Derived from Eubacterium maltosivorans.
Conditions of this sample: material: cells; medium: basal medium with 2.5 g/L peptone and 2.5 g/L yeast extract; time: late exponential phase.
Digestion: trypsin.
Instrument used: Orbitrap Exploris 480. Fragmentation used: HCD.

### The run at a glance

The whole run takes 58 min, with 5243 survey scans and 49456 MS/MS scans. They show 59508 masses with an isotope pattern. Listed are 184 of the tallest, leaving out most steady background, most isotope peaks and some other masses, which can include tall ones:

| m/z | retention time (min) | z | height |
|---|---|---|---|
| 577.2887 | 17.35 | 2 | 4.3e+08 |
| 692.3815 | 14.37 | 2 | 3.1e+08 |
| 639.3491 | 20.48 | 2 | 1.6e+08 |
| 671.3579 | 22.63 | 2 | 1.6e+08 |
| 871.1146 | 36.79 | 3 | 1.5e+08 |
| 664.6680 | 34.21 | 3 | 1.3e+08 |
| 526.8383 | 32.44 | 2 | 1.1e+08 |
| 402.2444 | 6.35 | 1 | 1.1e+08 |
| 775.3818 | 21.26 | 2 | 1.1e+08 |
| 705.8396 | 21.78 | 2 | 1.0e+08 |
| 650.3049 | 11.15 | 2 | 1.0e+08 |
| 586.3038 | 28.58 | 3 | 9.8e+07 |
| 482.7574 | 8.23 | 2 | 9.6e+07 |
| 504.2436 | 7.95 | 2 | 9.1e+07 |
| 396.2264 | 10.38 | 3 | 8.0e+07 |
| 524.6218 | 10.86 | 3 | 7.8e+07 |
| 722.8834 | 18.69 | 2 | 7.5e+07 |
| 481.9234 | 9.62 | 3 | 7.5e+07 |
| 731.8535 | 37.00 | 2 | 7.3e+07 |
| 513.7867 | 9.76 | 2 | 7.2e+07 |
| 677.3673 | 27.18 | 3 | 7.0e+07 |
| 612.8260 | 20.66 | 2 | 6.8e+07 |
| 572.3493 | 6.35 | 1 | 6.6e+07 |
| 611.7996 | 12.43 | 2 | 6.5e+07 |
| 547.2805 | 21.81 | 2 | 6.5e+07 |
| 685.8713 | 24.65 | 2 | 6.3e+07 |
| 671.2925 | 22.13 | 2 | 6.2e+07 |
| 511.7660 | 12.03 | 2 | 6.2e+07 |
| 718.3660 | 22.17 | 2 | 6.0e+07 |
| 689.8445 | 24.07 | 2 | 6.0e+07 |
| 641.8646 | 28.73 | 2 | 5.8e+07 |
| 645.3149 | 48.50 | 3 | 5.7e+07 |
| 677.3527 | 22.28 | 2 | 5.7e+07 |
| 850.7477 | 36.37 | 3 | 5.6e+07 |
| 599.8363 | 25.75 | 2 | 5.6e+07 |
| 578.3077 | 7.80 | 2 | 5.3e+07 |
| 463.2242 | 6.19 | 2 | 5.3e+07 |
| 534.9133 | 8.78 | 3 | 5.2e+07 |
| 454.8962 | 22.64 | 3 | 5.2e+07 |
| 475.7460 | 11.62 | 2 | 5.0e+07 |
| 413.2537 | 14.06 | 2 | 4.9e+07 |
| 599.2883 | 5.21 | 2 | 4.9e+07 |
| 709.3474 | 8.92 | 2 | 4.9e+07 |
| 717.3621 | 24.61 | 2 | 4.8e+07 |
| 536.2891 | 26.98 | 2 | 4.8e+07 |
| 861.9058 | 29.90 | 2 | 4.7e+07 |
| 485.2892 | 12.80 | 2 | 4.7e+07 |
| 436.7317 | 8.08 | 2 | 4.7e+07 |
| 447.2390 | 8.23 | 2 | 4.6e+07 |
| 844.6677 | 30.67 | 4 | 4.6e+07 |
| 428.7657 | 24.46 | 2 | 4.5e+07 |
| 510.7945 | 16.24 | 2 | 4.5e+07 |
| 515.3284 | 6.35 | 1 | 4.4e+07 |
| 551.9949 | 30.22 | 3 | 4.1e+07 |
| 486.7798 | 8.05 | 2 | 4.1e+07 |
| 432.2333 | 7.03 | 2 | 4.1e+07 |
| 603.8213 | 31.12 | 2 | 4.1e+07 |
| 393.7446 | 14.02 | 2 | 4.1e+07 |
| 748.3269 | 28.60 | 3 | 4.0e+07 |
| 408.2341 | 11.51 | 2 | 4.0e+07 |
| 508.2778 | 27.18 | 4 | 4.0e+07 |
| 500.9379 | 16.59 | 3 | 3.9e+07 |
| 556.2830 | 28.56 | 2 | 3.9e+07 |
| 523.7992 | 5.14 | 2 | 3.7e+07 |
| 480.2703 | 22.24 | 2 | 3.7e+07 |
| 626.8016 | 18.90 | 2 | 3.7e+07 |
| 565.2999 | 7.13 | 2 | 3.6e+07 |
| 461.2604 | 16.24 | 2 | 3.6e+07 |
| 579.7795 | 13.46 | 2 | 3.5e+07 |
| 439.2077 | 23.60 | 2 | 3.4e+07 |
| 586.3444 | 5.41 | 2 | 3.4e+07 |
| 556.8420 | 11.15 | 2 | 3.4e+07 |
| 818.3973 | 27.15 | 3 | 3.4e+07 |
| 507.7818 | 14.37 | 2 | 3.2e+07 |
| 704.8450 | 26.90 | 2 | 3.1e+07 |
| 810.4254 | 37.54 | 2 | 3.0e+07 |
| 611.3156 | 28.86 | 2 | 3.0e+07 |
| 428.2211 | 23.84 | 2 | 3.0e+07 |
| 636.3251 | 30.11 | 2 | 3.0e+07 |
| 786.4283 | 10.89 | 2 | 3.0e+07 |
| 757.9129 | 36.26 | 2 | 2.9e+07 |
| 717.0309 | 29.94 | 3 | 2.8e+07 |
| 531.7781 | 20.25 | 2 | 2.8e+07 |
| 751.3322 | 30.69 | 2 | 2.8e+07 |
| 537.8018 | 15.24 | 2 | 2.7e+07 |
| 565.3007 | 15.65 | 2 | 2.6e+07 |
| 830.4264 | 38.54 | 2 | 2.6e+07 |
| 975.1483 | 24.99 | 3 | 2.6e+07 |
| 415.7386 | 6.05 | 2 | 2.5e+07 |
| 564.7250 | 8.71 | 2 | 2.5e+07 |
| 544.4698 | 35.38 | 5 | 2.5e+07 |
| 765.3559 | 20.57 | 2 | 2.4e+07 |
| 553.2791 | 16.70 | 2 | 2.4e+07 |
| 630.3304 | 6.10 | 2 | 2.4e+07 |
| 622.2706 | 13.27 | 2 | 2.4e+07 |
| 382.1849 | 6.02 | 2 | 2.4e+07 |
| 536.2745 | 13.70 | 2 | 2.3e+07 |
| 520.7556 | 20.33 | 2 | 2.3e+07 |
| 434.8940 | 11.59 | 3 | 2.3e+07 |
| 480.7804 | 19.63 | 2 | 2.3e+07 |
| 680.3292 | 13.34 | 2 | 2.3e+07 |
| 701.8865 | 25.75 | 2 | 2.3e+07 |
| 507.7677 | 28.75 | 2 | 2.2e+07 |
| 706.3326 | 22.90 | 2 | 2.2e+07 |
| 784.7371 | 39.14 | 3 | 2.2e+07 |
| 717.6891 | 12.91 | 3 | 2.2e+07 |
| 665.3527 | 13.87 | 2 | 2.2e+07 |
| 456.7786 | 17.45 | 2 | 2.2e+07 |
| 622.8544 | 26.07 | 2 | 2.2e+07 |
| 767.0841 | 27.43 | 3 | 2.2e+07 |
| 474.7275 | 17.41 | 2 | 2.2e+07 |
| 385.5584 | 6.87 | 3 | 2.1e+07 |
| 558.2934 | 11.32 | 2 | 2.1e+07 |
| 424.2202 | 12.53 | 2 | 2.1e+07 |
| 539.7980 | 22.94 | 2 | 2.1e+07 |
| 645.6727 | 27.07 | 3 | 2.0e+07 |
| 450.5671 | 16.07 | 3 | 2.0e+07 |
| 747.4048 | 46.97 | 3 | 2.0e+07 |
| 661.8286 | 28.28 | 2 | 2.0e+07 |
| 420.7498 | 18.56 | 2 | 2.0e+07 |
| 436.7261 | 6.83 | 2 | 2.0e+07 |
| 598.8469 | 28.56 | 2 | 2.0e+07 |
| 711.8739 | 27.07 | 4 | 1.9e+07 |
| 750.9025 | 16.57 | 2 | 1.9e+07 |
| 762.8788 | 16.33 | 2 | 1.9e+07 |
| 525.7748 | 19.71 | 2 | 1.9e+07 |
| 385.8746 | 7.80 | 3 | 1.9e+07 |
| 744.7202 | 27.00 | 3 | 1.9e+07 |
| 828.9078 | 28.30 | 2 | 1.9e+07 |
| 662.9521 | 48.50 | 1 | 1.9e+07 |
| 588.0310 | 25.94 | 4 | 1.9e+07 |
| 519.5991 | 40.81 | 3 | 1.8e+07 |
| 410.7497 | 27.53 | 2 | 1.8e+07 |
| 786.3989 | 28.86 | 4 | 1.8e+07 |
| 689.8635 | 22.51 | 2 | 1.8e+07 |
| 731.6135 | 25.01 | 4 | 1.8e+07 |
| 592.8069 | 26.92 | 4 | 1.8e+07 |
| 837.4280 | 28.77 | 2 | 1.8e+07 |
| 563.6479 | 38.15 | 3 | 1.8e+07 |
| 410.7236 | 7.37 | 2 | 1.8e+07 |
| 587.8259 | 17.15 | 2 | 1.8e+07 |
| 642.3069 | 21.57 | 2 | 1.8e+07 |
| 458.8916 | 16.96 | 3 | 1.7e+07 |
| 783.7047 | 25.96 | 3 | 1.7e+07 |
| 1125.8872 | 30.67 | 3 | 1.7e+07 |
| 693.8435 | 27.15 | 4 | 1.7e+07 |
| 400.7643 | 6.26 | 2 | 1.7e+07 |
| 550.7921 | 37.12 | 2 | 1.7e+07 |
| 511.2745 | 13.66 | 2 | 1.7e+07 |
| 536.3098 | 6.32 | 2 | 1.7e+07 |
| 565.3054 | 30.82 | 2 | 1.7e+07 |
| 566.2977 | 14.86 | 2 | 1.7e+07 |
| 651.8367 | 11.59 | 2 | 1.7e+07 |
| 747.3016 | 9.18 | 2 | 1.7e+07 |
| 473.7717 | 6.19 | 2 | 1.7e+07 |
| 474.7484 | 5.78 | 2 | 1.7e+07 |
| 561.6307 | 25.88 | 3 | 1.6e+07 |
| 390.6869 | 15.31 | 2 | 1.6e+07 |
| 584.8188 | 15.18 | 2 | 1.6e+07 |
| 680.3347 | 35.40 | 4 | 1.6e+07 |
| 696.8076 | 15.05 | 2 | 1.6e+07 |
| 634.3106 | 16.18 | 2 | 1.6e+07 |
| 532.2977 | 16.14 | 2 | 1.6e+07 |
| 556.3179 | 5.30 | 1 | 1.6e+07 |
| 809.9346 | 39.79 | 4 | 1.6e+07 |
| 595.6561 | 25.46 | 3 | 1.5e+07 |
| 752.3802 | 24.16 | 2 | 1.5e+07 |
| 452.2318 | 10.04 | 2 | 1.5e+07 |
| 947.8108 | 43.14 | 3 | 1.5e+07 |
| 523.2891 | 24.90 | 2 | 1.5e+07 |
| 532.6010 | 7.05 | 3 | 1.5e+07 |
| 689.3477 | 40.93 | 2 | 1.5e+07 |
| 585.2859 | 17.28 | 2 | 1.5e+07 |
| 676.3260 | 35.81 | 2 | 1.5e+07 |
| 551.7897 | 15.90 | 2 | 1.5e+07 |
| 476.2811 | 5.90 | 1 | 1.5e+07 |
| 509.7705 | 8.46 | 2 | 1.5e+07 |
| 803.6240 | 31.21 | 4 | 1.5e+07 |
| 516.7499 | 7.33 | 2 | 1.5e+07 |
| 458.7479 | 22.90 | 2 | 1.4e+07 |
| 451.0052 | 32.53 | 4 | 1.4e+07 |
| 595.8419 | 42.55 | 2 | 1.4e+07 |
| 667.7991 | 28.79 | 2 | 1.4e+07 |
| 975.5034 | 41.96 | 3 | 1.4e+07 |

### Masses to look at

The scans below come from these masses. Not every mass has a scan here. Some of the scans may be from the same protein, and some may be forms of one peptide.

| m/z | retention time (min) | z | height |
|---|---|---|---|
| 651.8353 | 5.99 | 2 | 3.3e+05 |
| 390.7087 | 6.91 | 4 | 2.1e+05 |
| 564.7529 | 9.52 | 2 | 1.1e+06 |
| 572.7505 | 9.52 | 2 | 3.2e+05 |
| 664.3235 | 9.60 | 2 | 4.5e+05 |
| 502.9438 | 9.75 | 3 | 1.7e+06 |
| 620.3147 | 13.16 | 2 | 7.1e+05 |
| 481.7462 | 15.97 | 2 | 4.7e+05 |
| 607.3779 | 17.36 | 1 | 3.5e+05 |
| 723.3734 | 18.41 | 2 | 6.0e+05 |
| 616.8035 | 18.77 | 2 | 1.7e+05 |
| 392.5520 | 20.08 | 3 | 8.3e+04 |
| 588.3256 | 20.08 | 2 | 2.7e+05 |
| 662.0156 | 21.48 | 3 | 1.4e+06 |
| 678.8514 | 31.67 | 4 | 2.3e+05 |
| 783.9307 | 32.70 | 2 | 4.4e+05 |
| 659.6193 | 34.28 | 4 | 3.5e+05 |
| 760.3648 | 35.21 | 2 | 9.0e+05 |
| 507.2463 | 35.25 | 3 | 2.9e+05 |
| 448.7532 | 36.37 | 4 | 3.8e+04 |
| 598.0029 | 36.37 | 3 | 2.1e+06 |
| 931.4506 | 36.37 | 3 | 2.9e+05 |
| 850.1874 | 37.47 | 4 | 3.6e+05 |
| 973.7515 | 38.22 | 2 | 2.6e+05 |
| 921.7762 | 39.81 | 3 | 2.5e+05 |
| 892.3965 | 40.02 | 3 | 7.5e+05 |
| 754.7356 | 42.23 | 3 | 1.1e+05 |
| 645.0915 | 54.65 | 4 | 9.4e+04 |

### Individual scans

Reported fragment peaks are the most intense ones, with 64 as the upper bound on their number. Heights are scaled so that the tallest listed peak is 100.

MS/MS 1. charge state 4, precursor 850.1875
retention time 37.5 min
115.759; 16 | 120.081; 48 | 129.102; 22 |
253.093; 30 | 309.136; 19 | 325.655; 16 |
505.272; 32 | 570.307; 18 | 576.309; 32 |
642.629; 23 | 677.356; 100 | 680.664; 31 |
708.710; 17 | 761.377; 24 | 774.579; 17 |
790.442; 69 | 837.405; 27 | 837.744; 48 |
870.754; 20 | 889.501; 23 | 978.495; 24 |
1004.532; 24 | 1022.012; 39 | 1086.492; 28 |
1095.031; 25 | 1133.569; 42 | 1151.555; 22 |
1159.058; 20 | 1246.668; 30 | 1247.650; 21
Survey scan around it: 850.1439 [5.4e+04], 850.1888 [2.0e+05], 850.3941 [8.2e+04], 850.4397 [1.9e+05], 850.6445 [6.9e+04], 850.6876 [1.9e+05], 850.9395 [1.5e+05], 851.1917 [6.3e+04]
Explained peaks: {"y5": 505.272, "y6 +A": 576.309, "y7 +T": 677.356, "y8 +I": 790.442, "y9 +V": 889.501, "y10 +D": 1004.532, "y11 +E": 1133.569, "y12 +I": 1246.668, "b2 +DH": 253.093, "b11": 1086.492, "b19(3+)": 642.629}
Candidate: DHGEGGSIIGYKPQDGDKAIIIEDVITAGSSVR 0.90
From: Orotate phosphoribosyltransferase (pyrE, A0A4P9CBM0)

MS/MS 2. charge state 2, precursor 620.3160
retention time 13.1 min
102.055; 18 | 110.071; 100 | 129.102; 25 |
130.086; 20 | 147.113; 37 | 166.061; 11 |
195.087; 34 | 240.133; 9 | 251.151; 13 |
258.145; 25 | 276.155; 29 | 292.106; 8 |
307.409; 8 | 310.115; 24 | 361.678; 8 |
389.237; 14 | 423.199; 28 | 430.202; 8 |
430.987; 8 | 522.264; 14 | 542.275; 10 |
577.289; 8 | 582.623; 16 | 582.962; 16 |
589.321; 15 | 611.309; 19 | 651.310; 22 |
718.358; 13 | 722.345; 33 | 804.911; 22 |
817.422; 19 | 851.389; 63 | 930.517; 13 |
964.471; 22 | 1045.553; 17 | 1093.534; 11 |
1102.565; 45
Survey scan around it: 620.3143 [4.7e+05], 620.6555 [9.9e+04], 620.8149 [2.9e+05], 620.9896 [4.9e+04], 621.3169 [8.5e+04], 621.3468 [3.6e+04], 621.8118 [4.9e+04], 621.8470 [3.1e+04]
Explained peaks: {"y1 +K": 147.113, "y2 +E": 276.155, "y3 +I": 389.237, "y5 +AE": 589.321, "y6 +E": 718.358, "y7 +V": 817.422, "y8 +I": 930.517, "y9 +D": 1045.553, "y10 +G": 1102.565, "b2 +HG": 195.087, "b3 +D": 310.115, "b4 +I": 423.199, "b5 +V": 522.264, "b6 +E": 651.310, "b7 +A": 722.345, "b7(2+)": 361.678, "b8 +E": 851.389, "b9 +I": 964.471, "b10 +E": 1093.534, "y1-H2O": 129.102, "y1-NH3": 130.086, "y2-H2O": 258.145, "b3-H2O": 292.106, "precursor-H2O(2+)": 611.309, "imm E": 102.055, "imm H": 110.071}
Candidate: HGDIVEAEIEK 0.99
From: FAA hydrolase family protein (CPZ25_011075, A0A4P9C8E9)

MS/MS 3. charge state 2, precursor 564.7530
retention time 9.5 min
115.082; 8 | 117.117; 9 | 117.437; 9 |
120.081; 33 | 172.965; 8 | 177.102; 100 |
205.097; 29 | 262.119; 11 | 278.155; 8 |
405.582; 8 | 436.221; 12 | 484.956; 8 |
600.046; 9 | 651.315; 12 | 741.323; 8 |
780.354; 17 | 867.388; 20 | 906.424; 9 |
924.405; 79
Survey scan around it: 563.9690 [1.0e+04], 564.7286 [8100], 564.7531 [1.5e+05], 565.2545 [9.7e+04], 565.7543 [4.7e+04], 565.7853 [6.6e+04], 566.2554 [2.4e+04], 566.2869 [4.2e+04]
Explained peaks: {"y2 +MK": 278.155, "y4 +SA": 436.221, "y6 +NT": 651.315, "y7 +E": 780.354, "y8 +S": 867.388, "y9 +G": 924.405, "b2 +GF": 205.097, "b3 +G": 262.119, "a2": 177.102, "imm F": 120.081}
Candidate: GFGSENTSAMK 0.99
From: Fumarate hydratase (CPZ25_001690, A0A4P9C461)

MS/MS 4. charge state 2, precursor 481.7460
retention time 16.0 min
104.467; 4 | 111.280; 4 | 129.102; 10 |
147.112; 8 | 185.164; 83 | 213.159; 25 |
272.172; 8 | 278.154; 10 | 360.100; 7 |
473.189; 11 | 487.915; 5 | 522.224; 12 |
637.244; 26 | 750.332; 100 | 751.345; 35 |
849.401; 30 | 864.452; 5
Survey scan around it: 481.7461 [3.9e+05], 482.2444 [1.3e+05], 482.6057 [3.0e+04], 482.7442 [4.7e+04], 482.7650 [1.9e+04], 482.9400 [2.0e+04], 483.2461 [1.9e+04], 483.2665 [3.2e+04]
Explained peaks: {"y1 +K": 147.112, "y2 +M": 278.154, "y4 +DE": 522.224, "y5 +D": 637.244, "y6 +I": 750.332, "y7 +V": 849.401, "b2 +IV": 213.159, "y1-H2O": 129.102, "a2": 185.164, "DDE internal": 360.100, "IDDE internal": 473.189}
Candidate: IVIDDEMK 0.99
From: Orotate phosphoribosyltransferase (pyrE, A0A4P9CBM0)

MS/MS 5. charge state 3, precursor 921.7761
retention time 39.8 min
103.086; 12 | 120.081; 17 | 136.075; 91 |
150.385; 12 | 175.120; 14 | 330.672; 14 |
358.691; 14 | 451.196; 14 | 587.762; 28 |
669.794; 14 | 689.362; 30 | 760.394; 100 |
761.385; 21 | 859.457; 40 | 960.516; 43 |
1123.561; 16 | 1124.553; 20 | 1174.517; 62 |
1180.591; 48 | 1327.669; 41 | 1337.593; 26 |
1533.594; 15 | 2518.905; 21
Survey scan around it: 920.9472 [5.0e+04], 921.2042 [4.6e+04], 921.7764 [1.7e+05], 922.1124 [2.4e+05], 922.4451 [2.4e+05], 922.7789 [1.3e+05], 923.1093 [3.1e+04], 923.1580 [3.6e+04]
Explained peaks: {"y1 +R": 175.120, "y6": 689.362, "y7 +A": 760.394, "y8 +V": 859.457, "y9 +T": 960.516, "y10 +Y": 1123.561, "y11 +G": 1180.591, "y12 +F": 1327.669, "b12": 1174.517, "b12(2+)": 587.762, "b13 +Y": 1337.593, "imm F": 120.081, "imm Y": 136.075}
Candidate: EGSDIAKSDAEAYVFGYTVANDITAR 0.90
From: FAA hydrolase family protein (CPZ25_011075, A0A4P9C8E9)

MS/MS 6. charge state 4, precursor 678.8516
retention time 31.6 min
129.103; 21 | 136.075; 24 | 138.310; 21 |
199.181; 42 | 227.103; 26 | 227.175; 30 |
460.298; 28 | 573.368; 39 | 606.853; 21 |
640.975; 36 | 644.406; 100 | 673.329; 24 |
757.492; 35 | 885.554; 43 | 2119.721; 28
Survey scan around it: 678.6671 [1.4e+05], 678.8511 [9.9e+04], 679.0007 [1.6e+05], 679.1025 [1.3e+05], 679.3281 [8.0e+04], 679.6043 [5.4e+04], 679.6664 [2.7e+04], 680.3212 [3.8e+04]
Explained peaks: {"y5": 573.368, "y6 +A": 644.406, "y7 +I": 757.492, "y8 +Q": 885.554, "b2 +II": 227.175, "a2": 199.181, "PE internal": 227.103, "imm Y": 136.075}
Candidate: IIAEYQTHEGDTGSPEVQIAILTAR 0.60
From: Small ribosomal subunit protein uS15 (rpsO, A0A4P9C6T0), if the peptide is right

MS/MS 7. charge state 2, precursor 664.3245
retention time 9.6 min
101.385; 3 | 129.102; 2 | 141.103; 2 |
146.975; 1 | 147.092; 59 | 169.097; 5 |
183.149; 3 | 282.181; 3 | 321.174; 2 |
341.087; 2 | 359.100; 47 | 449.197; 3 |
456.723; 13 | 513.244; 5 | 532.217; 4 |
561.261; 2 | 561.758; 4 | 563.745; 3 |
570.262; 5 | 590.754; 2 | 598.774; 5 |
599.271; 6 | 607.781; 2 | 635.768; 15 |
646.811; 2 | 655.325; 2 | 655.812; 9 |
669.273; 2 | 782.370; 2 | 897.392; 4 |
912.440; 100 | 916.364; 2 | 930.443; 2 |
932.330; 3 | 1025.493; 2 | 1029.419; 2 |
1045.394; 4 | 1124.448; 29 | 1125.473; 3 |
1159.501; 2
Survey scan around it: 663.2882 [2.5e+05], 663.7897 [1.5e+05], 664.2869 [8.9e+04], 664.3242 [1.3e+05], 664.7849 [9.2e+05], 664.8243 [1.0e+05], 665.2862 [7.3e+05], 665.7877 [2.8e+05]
Explained peaks: {"b4": 532.217, "b5 +H": 669.273, "b6 +L": 782.370, "b7 +D": 897.392, "b7(2+)": 449.197, "b8 +K": 1025.493, "b8(2+)": 513.244, "b9(2+) +N": 570.262, "b10(2+) +G": 598.774, "b9-H2O(2+)": 561.261, "b9-NH3(2+)": 561.758, "precursor-H2O(2+)": 655.325, "precursor-NH3(2+)": 655.812, "b10(2+) M+1": 599.271}
Candidate: RMEDHLDKNGI 0.90
From: Orotate phosphoribosyltransferase (pyrE, A0A4P9CBM0)

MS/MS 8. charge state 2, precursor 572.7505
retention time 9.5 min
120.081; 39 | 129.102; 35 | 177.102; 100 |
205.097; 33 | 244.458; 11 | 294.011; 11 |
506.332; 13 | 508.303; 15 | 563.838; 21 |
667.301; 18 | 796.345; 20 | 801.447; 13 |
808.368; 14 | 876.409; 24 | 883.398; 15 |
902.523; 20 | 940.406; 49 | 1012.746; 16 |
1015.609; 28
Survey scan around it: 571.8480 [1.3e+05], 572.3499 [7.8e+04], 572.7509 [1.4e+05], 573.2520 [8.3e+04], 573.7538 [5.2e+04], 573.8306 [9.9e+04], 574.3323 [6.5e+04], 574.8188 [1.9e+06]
Compared with scan 3, this peptide measures about 15.99 Da heavier. Recurring here: that scan's b2. Moved by the same mass: that scan's y6 to 667.301, y7 to 796.345, y8 to 883.398, y9 to 940.406.
Explained peaks: {"y6": 667.301, "y7 +E": 796.345, "y8 +S": 883.398, "y9 +G": 940.406, "b2 +GF": 205.097, "y1-H2O": 129.102, "y9-CH4SO": 876.409, "a2": 177.102, "imm F": 120.081}
Candidate: GFGSENTSAM(ox)K 0.90
From: Fumarate hydratase (CPZ25_001690, A0A4P9C461)

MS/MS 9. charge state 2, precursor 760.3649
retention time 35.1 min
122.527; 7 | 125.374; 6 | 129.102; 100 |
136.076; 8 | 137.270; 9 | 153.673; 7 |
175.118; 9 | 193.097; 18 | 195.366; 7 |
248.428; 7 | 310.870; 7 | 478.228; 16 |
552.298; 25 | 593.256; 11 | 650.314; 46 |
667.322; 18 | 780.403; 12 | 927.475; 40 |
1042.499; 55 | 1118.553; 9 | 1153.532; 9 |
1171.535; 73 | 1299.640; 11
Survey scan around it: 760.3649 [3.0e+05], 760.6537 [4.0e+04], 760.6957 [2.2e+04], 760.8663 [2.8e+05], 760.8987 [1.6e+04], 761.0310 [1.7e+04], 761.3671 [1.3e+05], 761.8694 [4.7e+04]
Explained peaks: {"y1 +R": 175.118, "y4 +FMV": 552.298, "y5 +D": 667.322, "y6 +I": 780.403, "y7 +F": 927.475, "y8 +D": 1042.499, "y9 +E": 1171.535, "y10 +K": 1299.640, "y10(2+)": 650.314, "b4": 478.228, "b5 +D": 593.256, "y9-H2O": 1153.532, "a2": 193.097, "imm Y": 136.076}
Candidate: GYKEDFIDFMVR 0.99
From: Orotate phosphoribosyltransferase (pyrE, A0A4P9CBM0)

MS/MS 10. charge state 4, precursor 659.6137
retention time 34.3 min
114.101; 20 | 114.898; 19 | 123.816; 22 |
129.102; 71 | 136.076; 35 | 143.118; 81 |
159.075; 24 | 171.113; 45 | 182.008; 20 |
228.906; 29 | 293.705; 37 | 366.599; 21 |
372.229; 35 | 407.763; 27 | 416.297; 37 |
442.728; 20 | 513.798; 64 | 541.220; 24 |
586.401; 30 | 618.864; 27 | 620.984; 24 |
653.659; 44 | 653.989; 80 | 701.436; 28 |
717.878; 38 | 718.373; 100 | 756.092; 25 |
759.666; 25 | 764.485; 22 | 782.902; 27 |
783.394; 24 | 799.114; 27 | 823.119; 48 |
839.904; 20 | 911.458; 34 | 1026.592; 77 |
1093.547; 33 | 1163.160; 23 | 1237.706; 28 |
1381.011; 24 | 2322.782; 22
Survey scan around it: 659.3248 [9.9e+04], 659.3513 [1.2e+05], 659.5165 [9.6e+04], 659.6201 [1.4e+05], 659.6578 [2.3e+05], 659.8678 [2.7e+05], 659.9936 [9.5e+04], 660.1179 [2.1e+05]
Explained peaks: {"y3 +LKR": 416.297, "y5 +GL": 586.401, "y5(2+)": 293.705, "y6 +D": 701.436, "y7(2+) +L": 407.763, "y9 +PD": 1026.592, "y9(2+)": 513.798, "y11(2+) +PI": 618.864, "b2 +GL": 171.113, "b17(2+)": 911.458, "a2": 143.118}
Candidate: GLAEEKDGVQLMKPIPDLDGLLKR 0.90
From: fructose-bisphosphate aldolase (CPZ25_019360, A0A4P9CCH4)

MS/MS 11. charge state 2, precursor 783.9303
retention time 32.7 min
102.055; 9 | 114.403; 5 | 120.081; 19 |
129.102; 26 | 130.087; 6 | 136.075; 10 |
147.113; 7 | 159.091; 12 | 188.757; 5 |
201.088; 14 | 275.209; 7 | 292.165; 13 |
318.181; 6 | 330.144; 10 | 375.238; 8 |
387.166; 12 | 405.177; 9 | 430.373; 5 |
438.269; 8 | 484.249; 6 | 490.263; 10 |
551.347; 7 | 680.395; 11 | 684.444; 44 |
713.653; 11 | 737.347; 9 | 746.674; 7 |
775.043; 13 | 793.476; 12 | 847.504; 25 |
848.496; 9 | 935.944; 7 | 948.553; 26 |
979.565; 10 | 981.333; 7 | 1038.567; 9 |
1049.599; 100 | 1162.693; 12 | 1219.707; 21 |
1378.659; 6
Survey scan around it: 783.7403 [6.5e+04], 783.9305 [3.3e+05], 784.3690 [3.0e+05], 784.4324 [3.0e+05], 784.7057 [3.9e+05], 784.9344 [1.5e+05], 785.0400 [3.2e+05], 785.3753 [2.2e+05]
Explained peaks: {"y3 +TVR": 375.238, "y6 +PIV": 684.444, "y7 +Y": 847.504, "y8 +T": 948.553, "y9 +T": 1049.599, "y10 +I": 1162.693, "y11 +G": 1219.707, "b2 +EA": 201.088, "b4 +FG": 405.177, "b3-H2O": 330.144, "b4-H2O": 387.166, "a1": 102.055, "FGI internal": 318.181, "imm F": 120.081, "imm Y": 136.075}
Candidate: EAFGITTYPIVTVR 0.99
From: Orotate phosphoribosyltransferase (pyrE, A0A4P9CBM0)

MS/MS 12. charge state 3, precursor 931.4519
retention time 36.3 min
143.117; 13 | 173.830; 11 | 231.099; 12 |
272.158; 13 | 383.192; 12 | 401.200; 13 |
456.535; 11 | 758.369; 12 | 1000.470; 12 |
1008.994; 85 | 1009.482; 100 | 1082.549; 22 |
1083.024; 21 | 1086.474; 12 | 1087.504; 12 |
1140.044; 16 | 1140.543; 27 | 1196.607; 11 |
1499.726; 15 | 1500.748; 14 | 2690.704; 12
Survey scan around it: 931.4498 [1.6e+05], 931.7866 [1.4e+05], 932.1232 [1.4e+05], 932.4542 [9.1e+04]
Explained peaks: {"y9": 1086.474, "y14": 1499.726, "y19(2+)": 1008.994, "y21(2+) +DF": 1140.044, "b3 +GLT": 272.158, "b4 +E": 401.200, "y19-NH3(2+)": 1000.470, "b4-H2O": 383.192, "b7-H2O": 758.369, "a2": 143.117, "TE internal": 231.099, "y21(2+) M+1": 1140.543}
Candidate: GLTEIDFPGYSIGGLSVGESKDTMYR 0.60
From: Queuine tRNA-ribosyltransferase (tgt, A0A4P9CC77), if the peptide is right

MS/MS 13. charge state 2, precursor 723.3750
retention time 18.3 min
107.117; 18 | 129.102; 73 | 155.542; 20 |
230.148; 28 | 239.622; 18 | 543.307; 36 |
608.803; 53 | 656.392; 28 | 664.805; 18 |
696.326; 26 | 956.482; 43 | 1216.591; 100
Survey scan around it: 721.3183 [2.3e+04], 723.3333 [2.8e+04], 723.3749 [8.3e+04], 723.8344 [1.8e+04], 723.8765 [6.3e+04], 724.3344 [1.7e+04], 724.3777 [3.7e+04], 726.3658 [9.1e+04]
Explained peaks: {"y6": 696.326, "y8 +FI": 956.482, "y10 +PY": 1216.591, "y10(2+)": 608.803, "b2 +KT": 230.148, "y1-H2O": 129.102}
Candidate: KTPYFINTGNYK 0.90
From: Orotate phosphoribosyltransferase (pyrE, A0A4P9CBM0)

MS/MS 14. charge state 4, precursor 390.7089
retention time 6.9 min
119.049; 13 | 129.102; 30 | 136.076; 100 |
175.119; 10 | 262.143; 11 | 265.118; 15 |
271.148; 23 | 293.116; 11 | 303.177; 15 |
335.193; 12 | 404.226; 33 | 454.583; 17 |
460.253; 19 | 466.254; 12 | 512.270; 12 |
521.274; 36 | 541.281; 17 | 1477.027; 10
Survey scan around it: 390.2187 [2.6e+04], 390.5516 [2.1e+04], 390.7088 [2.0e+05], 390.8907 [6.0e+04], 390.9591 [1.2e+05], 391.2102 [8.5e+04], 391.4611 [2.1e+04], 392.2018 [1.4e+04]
Explained peaks: {"y1 +R": 175.119, "y3 +GA": 303.177, "y4 +T": 404.226, "y5 +H": 541.281, "y5(2+)": 271.148, "y6(2+) +K": 335.193, "y7(3+) +D": 262.143, "y9(2+) +KE": 521.274, "y12(3+) +ELI": 466.254, "b2 +YE": 293.116, "y9-H2O(2+)": 512.270, "a2": 265.118, "imm Y": 136.076}
Candidate: YELIKEDKHTGAR 0.99
From: Queuine tRNA-ribosyltransferase (tgt, A0A4P9CC77)

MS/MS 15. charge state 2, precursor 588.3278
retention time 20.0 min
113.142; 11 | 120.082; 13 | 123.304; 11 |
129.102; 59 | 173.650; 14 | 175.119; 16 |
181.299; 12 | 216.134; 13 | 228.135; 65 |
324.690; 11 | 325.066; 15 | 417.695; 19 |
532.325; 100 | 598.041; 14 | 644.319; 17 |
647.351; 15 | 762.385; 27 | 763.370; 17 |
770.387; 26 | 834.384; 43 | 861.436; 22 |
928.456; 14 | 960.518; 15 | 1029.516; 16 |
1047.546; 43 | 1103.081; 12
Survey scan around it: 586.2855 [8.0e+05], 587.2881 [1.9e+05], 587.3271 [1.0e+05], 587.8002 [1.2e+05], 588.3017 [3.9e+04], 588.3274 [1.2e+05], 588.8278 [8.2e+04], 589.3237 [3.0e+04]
Explained peaks: {"y1 +R": 175.119, "y4 +PFI": 532.325, "y5 +D": 647.351, "y6 +D": 762.385, "y7 +V": 861.436, "y8 +V": 960.518, "y9 +S": 1047.546, "b2 +KS": 216.134, "b6": 644.319, "y9-H2O": 1029.516, "imm F": 120.082}
Candidate: KSVVDDPFIR 0.90
From: Fumarate hydratase (CPZ25_001690, A0A4P9C461)

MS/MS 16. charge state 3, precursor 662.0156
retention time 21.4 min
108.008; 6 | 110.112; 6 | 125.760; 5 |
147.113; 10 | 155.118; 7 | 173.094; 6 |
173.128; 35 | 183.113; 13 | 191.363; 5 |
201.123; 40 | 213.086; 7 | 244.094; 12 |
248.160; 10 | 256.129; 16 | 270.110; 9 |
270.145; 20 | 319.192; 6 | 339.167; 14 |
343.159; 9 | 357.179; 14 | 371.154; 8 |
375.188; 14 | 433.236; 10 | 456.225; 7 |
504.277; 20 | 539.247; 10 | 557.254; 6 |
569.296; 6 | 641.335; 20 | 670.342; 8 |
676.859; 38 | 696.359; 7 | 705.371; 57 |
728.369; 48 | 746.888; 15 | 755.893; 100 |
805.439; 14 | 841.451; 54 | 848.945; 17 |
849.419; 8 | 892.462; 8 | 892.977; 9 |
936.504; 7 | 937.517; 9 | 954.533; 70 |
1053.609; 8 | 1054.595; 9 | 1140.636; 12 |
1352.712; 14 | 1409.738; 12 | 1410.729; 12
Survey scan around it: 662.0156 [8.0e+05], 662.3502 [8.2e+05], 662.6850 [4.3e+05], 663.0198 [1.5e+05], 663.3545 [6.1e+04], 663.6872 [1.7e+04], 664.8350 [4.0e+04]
Explained peaks: {"y1 +K": 147.113, "y2 +T": 248.160, "y3 +A": 319.192, "y4 +N": 433.236, "y5 +A": 504.277, "y6 +H": 641.335, "y7 +S": 728.369, "y8 +L": 841.451, "y9 +I": 954.533, "y10 +V": 1053.609, "y11 +S": 1140.636, "y13 +PD": 1352.712, "y13(2+)": 676.859, "y14 +G": 1409.738, "y14(2+)": 705.371, "y15(2+) +T": 755.893, "y17(2+) +SV": 848.945, "y18(2+) +S": 892.462, "b2 +LS": 201.123, "b4 +SS": 375.188, "y9-NH3": 937.517, "y14-H2O(2+)": 696.359, "y15-H2O(2+)": 746.888, "b2-H2O": 183.113, "b3-H2O": 270.145, "b4-H2O": 357.179, "a2": 173.128, "AT internal": 173.094, "PD internal": 213.086, "TGP internal": 256.129, "GPD internal": 270.110, "TGPD internal": 371.154}
Candidate: LSSSVTGPDSVILSHANATK 0.99
From: FAA hydrolase family protein (CPZ25_011075, A0A4P9C8E9)

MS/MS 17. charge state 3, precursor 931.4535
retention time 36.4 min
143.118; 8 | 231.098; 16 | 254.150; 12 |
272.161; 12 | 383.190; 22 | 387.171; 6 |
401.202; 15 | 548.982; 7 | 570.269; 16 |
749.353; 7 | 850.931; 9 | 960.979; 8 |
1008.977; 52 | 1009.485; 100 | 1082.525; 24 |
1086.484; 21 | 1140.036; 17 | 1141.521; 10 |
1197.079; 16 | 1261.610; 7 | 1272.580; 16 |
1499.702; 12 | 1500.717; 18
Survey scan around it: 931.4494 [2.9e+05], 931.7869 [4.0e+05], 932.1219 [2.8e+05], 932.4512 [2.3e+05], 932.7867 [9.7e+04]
Explained peaks: {"y4": 570.269, "y9": 1086.484, "y11 +SV": 1272.580, "y14 +GGL": 1499.702, "y19(2+)": 1008.977, "y20(2+) +F": 1082.525, "y21(2+) +D": 1140.036, "b3 +GLT": 272.161, "b4 +E": 401.202, "b3-H2O": 254.150, "b4-H2O": 383.190, "a2": 143.118, "TE internal": 231.098, "y19(2+) M+1": 1009.485, "y14 M+1": 1500.717}
Candidate: GLTEIDFPGYSIGGLSVGESKDTMYR 0.90
From: Queuine tRNA-ribosyltransferase (tgt, A0A4P9CC77)

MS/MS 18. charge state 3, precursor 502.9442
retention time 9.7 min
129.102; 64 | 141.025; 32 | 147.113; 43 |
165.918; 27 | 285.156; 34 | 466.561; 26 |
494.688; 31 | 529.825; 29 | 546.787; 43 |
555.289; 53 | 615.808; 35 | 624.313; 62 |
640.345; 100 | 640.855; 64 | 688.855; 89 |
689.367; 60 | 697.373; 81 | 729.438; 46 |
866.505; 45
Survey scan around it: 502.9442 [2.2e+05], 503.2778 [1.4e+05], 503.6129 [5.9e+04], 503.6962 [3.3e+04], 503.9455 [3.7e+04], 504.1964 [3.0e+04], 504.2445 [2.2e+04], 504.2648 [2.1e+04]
Explained peaks: {"y1 +K": 147.113, "y6": 729.438, "y7 +H": 866.505, "y9(2+) +NE": 555.289, "y11(2+) +GL": 640.345, "y12(2+) +N": 697.373, "b3 +ING": 285.156, "y1-H2O": 129.102, "y9-NH3(2+)": 546.787, "y12-NH3(2+)": 688.855}
Candidate: INGLNEHFAVHKK 0.99
From: Small ribosomal subunit protein uS15 (rpsO, A0A4P9C6T0)

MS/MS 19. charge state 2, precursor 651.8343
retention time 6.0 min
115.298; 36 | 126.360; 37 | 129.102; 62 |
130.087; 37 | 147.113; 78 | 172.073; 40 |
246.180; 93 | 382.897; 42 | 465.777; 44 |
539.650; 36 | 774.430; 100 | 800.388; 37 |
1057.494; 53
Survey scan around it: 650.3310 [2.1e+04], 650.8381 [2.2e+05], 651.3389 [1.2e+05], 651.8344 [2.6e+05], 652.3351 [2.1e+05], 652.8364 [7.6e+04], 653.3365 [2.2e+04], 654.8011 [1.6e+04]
Explained peaks: {"y1 +K": 147.113, "y2 +V": 246.180, "y7": 774.430, "b2 +GN": 172.073, "b8": 800.388, "b10 +QE": 1057.494, "y1-H2O": 129.102, "y1-NH3": 130.087}
Candidate: GNNDKSAIQEVK 0.90
From: Orotate phosphoribosyltransferase (pyrE, A0A4P9CBM0)

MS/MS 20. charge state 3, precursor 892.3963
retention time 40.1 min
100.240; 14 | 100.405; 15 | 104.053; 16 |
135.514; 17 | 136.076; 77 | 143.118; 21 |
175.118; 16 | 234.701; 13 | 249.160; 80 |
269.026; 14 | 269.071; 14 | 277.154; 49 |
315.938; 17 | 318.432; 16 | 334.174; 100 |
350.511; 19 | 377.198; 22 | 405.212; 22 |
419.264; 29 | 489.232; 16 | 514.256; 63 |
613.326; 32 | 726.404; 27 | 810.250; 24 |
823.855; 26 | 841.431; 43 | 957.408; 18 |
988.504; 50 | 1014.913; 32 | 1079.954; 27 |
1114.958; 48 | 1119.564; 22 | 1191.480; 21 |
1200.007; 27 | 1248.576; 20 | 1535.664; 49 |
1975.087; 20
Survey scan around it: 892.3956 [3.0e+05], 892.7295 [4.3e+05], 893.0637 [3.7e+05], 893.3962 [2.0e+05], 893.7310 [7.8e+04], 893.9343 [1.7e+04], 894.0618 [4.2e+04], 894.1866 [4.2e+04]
Explained peaks: {"y1 +R": 175.118, "y3 +AM": 377.198, "y4 +H": 514.256, "y5 +V": 613.326, "y6 +L": 726.404, "y7 +D": 841.431, "y8 +F": 988.504, "y9 +M": 1119.564, "y10 +E": 1248.576, "y13 +GDD": 1535.664, "y16(2+) +SYQ": 957.408, "y17(2+) +D": 1014.913, "y19(2+) +AE": 1114.958, "y21(2+) +GI": 1200.007, "b2 +LY": 277.154, "b3 +G": 334.174, "y14-NH3(2+)": 823.855, "a2": 249.160, "YGIA internal": 405.212, "imm M": 104.053, "imm Y": 136.076}
Candidate: LYGIAEDSYQGDDEMFDLVHAMR 0.99
From: fructose-bisphosphate aldolase (CPZ25_019360, A0A4P9CCH4)

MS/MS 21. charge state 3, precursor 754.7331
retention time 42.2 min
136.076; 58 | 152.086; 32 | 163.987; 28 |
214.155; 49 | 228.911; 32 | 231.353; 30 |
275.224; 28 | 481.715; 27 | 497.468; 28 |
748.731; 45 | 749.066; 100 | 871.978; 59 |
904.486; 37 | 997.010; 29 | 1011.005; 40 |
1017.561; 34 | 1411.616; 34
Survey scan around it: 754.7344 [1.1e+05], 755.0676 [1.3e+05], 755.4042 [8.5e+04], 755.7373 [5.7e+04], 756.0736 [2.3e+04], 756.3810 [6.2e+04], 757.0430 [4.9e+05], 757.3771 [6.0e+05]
Explained peaks: {"y9": 904.486, "y10 +I": 1017.561, "y17(2+)": 871.978, "a2": 214.155, "precursor-H2O(3+)": 748.731, "precursor-NH3(3+)": 749.066, "imm Y": 136.076}
Candidate: QIDYEAELAVIIGKEGSDIAK 0.60
From: FAA hydrolase family protein (CPZ25_011075, A0A4P9C8E9), if the peptide is right

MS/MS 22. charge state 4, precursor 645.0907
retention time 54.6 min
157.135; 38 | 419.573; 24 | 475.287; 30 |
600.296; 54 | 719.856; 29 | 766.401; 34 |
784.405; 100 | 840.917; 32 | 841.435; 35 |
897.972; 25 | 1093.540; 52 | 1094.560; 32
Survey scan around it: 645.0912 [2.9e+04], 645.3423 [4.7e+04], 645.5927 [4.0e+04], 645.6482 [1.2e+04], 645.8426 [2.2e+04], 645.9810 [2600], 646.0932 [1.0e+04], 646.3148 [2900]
Explained peaks: {"y4": 475.287, "y9": 1093.540, "y12(2+) +TMI": 719.856, "y14(2+) +LE": 840.917, "b6": 600.296, "b8 +IA": 784.405, "b8-H2O": 766.401}
Candidate: EKSPSAIAILETMIENFEVAEKK 0.90
From: Fumarate hydratase (CPZ25_001690, A0A4P9C461)

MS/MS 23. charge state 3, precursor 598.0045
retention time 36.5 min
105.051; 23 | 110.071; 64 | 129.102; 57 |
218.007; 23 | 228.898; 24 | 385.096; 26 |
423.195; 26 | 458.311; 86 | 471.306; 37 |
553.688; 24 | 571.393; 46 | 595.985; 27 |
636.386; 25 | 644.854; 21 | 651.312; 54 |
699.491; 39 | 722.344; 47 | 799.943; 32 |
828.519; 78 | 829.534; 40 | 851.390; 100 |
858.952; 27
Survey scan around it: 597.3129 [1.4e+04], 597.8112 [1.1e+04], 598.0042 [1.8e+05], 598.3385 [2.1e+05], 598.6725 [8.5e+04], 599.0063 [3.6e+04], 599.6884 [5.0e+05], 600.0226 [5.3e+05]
Against scan 2, this peptide measures about 552.37 Da heavier. Recurring here: scan 2's b4, b6, b7 and b8. Shifted by that mass: scan 2's y1 to 699.491 (y6 here), y2 to 828.519 (y7 here).
Explained peaks: {"y4": 458.311, "y5 +I": 571.393, "y6 +K": 699.491, "y7 +E": 828.519, "y8(2+) +I": 471.306, "b4": 423.195, "b6 +VE": 651.312, "b7 +A": 722.344, "b8 +E": 851.390, "imm H": 110.071}
Candidate: HGDIVEAEIEKIGILR 0.99
From: FAA hydrolase family protein (CPZ25_011075, A0A4P9C8E9)

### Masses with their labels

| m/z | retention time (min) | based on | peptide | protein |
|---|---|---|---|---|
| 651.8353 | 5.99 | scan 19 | GNNDKSAIQEVK | pyrE |
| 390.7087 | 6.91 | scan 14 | YELIKEDKHTGAR | tgt |
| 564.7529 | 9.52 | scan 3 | GFGSENTSAMK | Fumarate hydratase (A0A4P9C461) |
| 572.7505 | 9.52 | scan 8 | GFGSENTSAM(ox)K | Fumarate hydratase (A0A4P9C461) |
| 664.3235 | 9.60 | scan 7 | RMEDHLDKNGI | pyrE |
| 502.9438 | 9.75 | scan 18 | INGLNEHFAVHKK | rpsO |
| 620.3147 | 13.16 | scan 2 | HGDIVEAEIEK | FAA hydrolase family protein (A0A4P9C8E9) |
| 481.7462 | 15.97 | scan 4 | IVIDDEMK | pyrE |
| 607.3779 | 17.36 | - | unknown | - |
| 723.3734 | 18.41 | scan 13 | KTPYFINTGNYK | pyrE |
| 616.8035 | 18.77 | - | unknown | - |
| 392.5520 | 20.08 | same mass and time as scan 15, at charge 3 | KSVVDDPFIR | Fumarate hydratase (A0A4P9C461) |
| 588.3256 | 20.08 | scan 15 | KSVVDDPFIR | Fumarate hydratase (A0A4P9C461) |
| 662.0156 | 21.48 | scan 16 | LSSSVTGPDSVILSHANATK | FAA hydrolase family protein (A0A4P9C8E9) |
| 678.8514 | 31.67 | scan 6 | IIAEYQTHEGDTGSPEVQIAILTAR (uncertain) | rpsO, if the peptide is right |
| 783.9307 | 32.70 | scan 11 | EAFGITTYPIVTVR | pyrE |
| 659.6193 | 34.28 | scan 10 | GLAEEKDGVQLMKPIPDLDGLLKR | fructose-bisphosphate aldolase (A0A4P9CCH4) |
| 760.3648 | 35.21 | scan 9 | GYKEDFIDFMVR | pyrE |
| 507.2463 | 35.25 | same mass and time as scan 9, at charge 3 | GYKEDFIDFMVR | pyrE |
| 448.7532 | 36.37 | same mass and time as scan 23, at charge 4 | HGDIVEAEIEKIGILR | FAA hydrolase family protein (A0A4P9C8E9) |
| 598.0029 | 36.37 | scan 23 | HGDIVEAEIEKIGILR | FAA hydrolase family protein (A0A4P9C8E9) |
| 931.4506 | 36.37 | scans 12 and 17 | GLTEIDFPGYSIGGLSVGESKDTMYR | tgt |
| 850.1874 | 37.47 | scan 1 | DHGEGGSIIGYKPQDGDKAIIIEDVITAGSSVR | pyrE |
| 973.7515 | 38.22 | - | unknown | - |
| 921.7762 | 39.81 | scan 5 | EGSDIAKSDAEAYVFGYTVANDITAR | FAA hydrolase family protein (A0A4P9C8E9) |
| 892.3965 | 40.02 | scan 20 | LYGIAEDSYQGDDEMFDLVHAMR | fructose-bisphosphate aldolase (A0A4P9CCH4) |
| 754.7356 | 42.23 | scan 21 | QIDYEAELAVIIGKEGSDIAK (uncertain) | FAA hydrolase family protein (A0A4P9C8E9), if the peptide is right |
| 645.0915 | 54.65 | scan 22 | EKSPSAIAILETMIENFEVAEKK | Fumarate hydratase (A0A4P9C461) |

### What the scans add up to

- Scans 1, 4, 7, 9, 11, 13 and 19: 7 peptides of Orotate phosphoribosyltransferase (pyrE, A0A4P9CBM0). These scans cover residues 2-13, 29-40, 103-135, 162-187, 202-209 and 211-221 of its 221 residues.
- Scans 2, 5, 16 and 23: 4 peptides of FAA hydrolase family protein (CPZ25_011075, A0A4P9C8E9). These scans cover residues 120-139, 154-179 and 278-293 of its 297 residues. Scan 21 may belong here too.
- Scans 3, 8, 15 and 22: 3 peptides of Fumarate hydratase (CPZ25_001690, A0A4P9C461). These scans cover residues 39-61, 108-117 and 146-156 of its 280 residues.
- Scans 10 and 20: 2 peptides of fructose-bisphosphate aldolase (CPZ25_019360, A0A4P9CCH4). These scans cover residues 32-54 and 106-129 of its 295 residues.
- Scans 14 and 17: 2 peptides of Queuine tRNA-ribosyltransferase (tgt, A0A4P9CC77). These scans cover residues 4-16 and 203-228 of its 369 residues. Scan 12 may belong here too.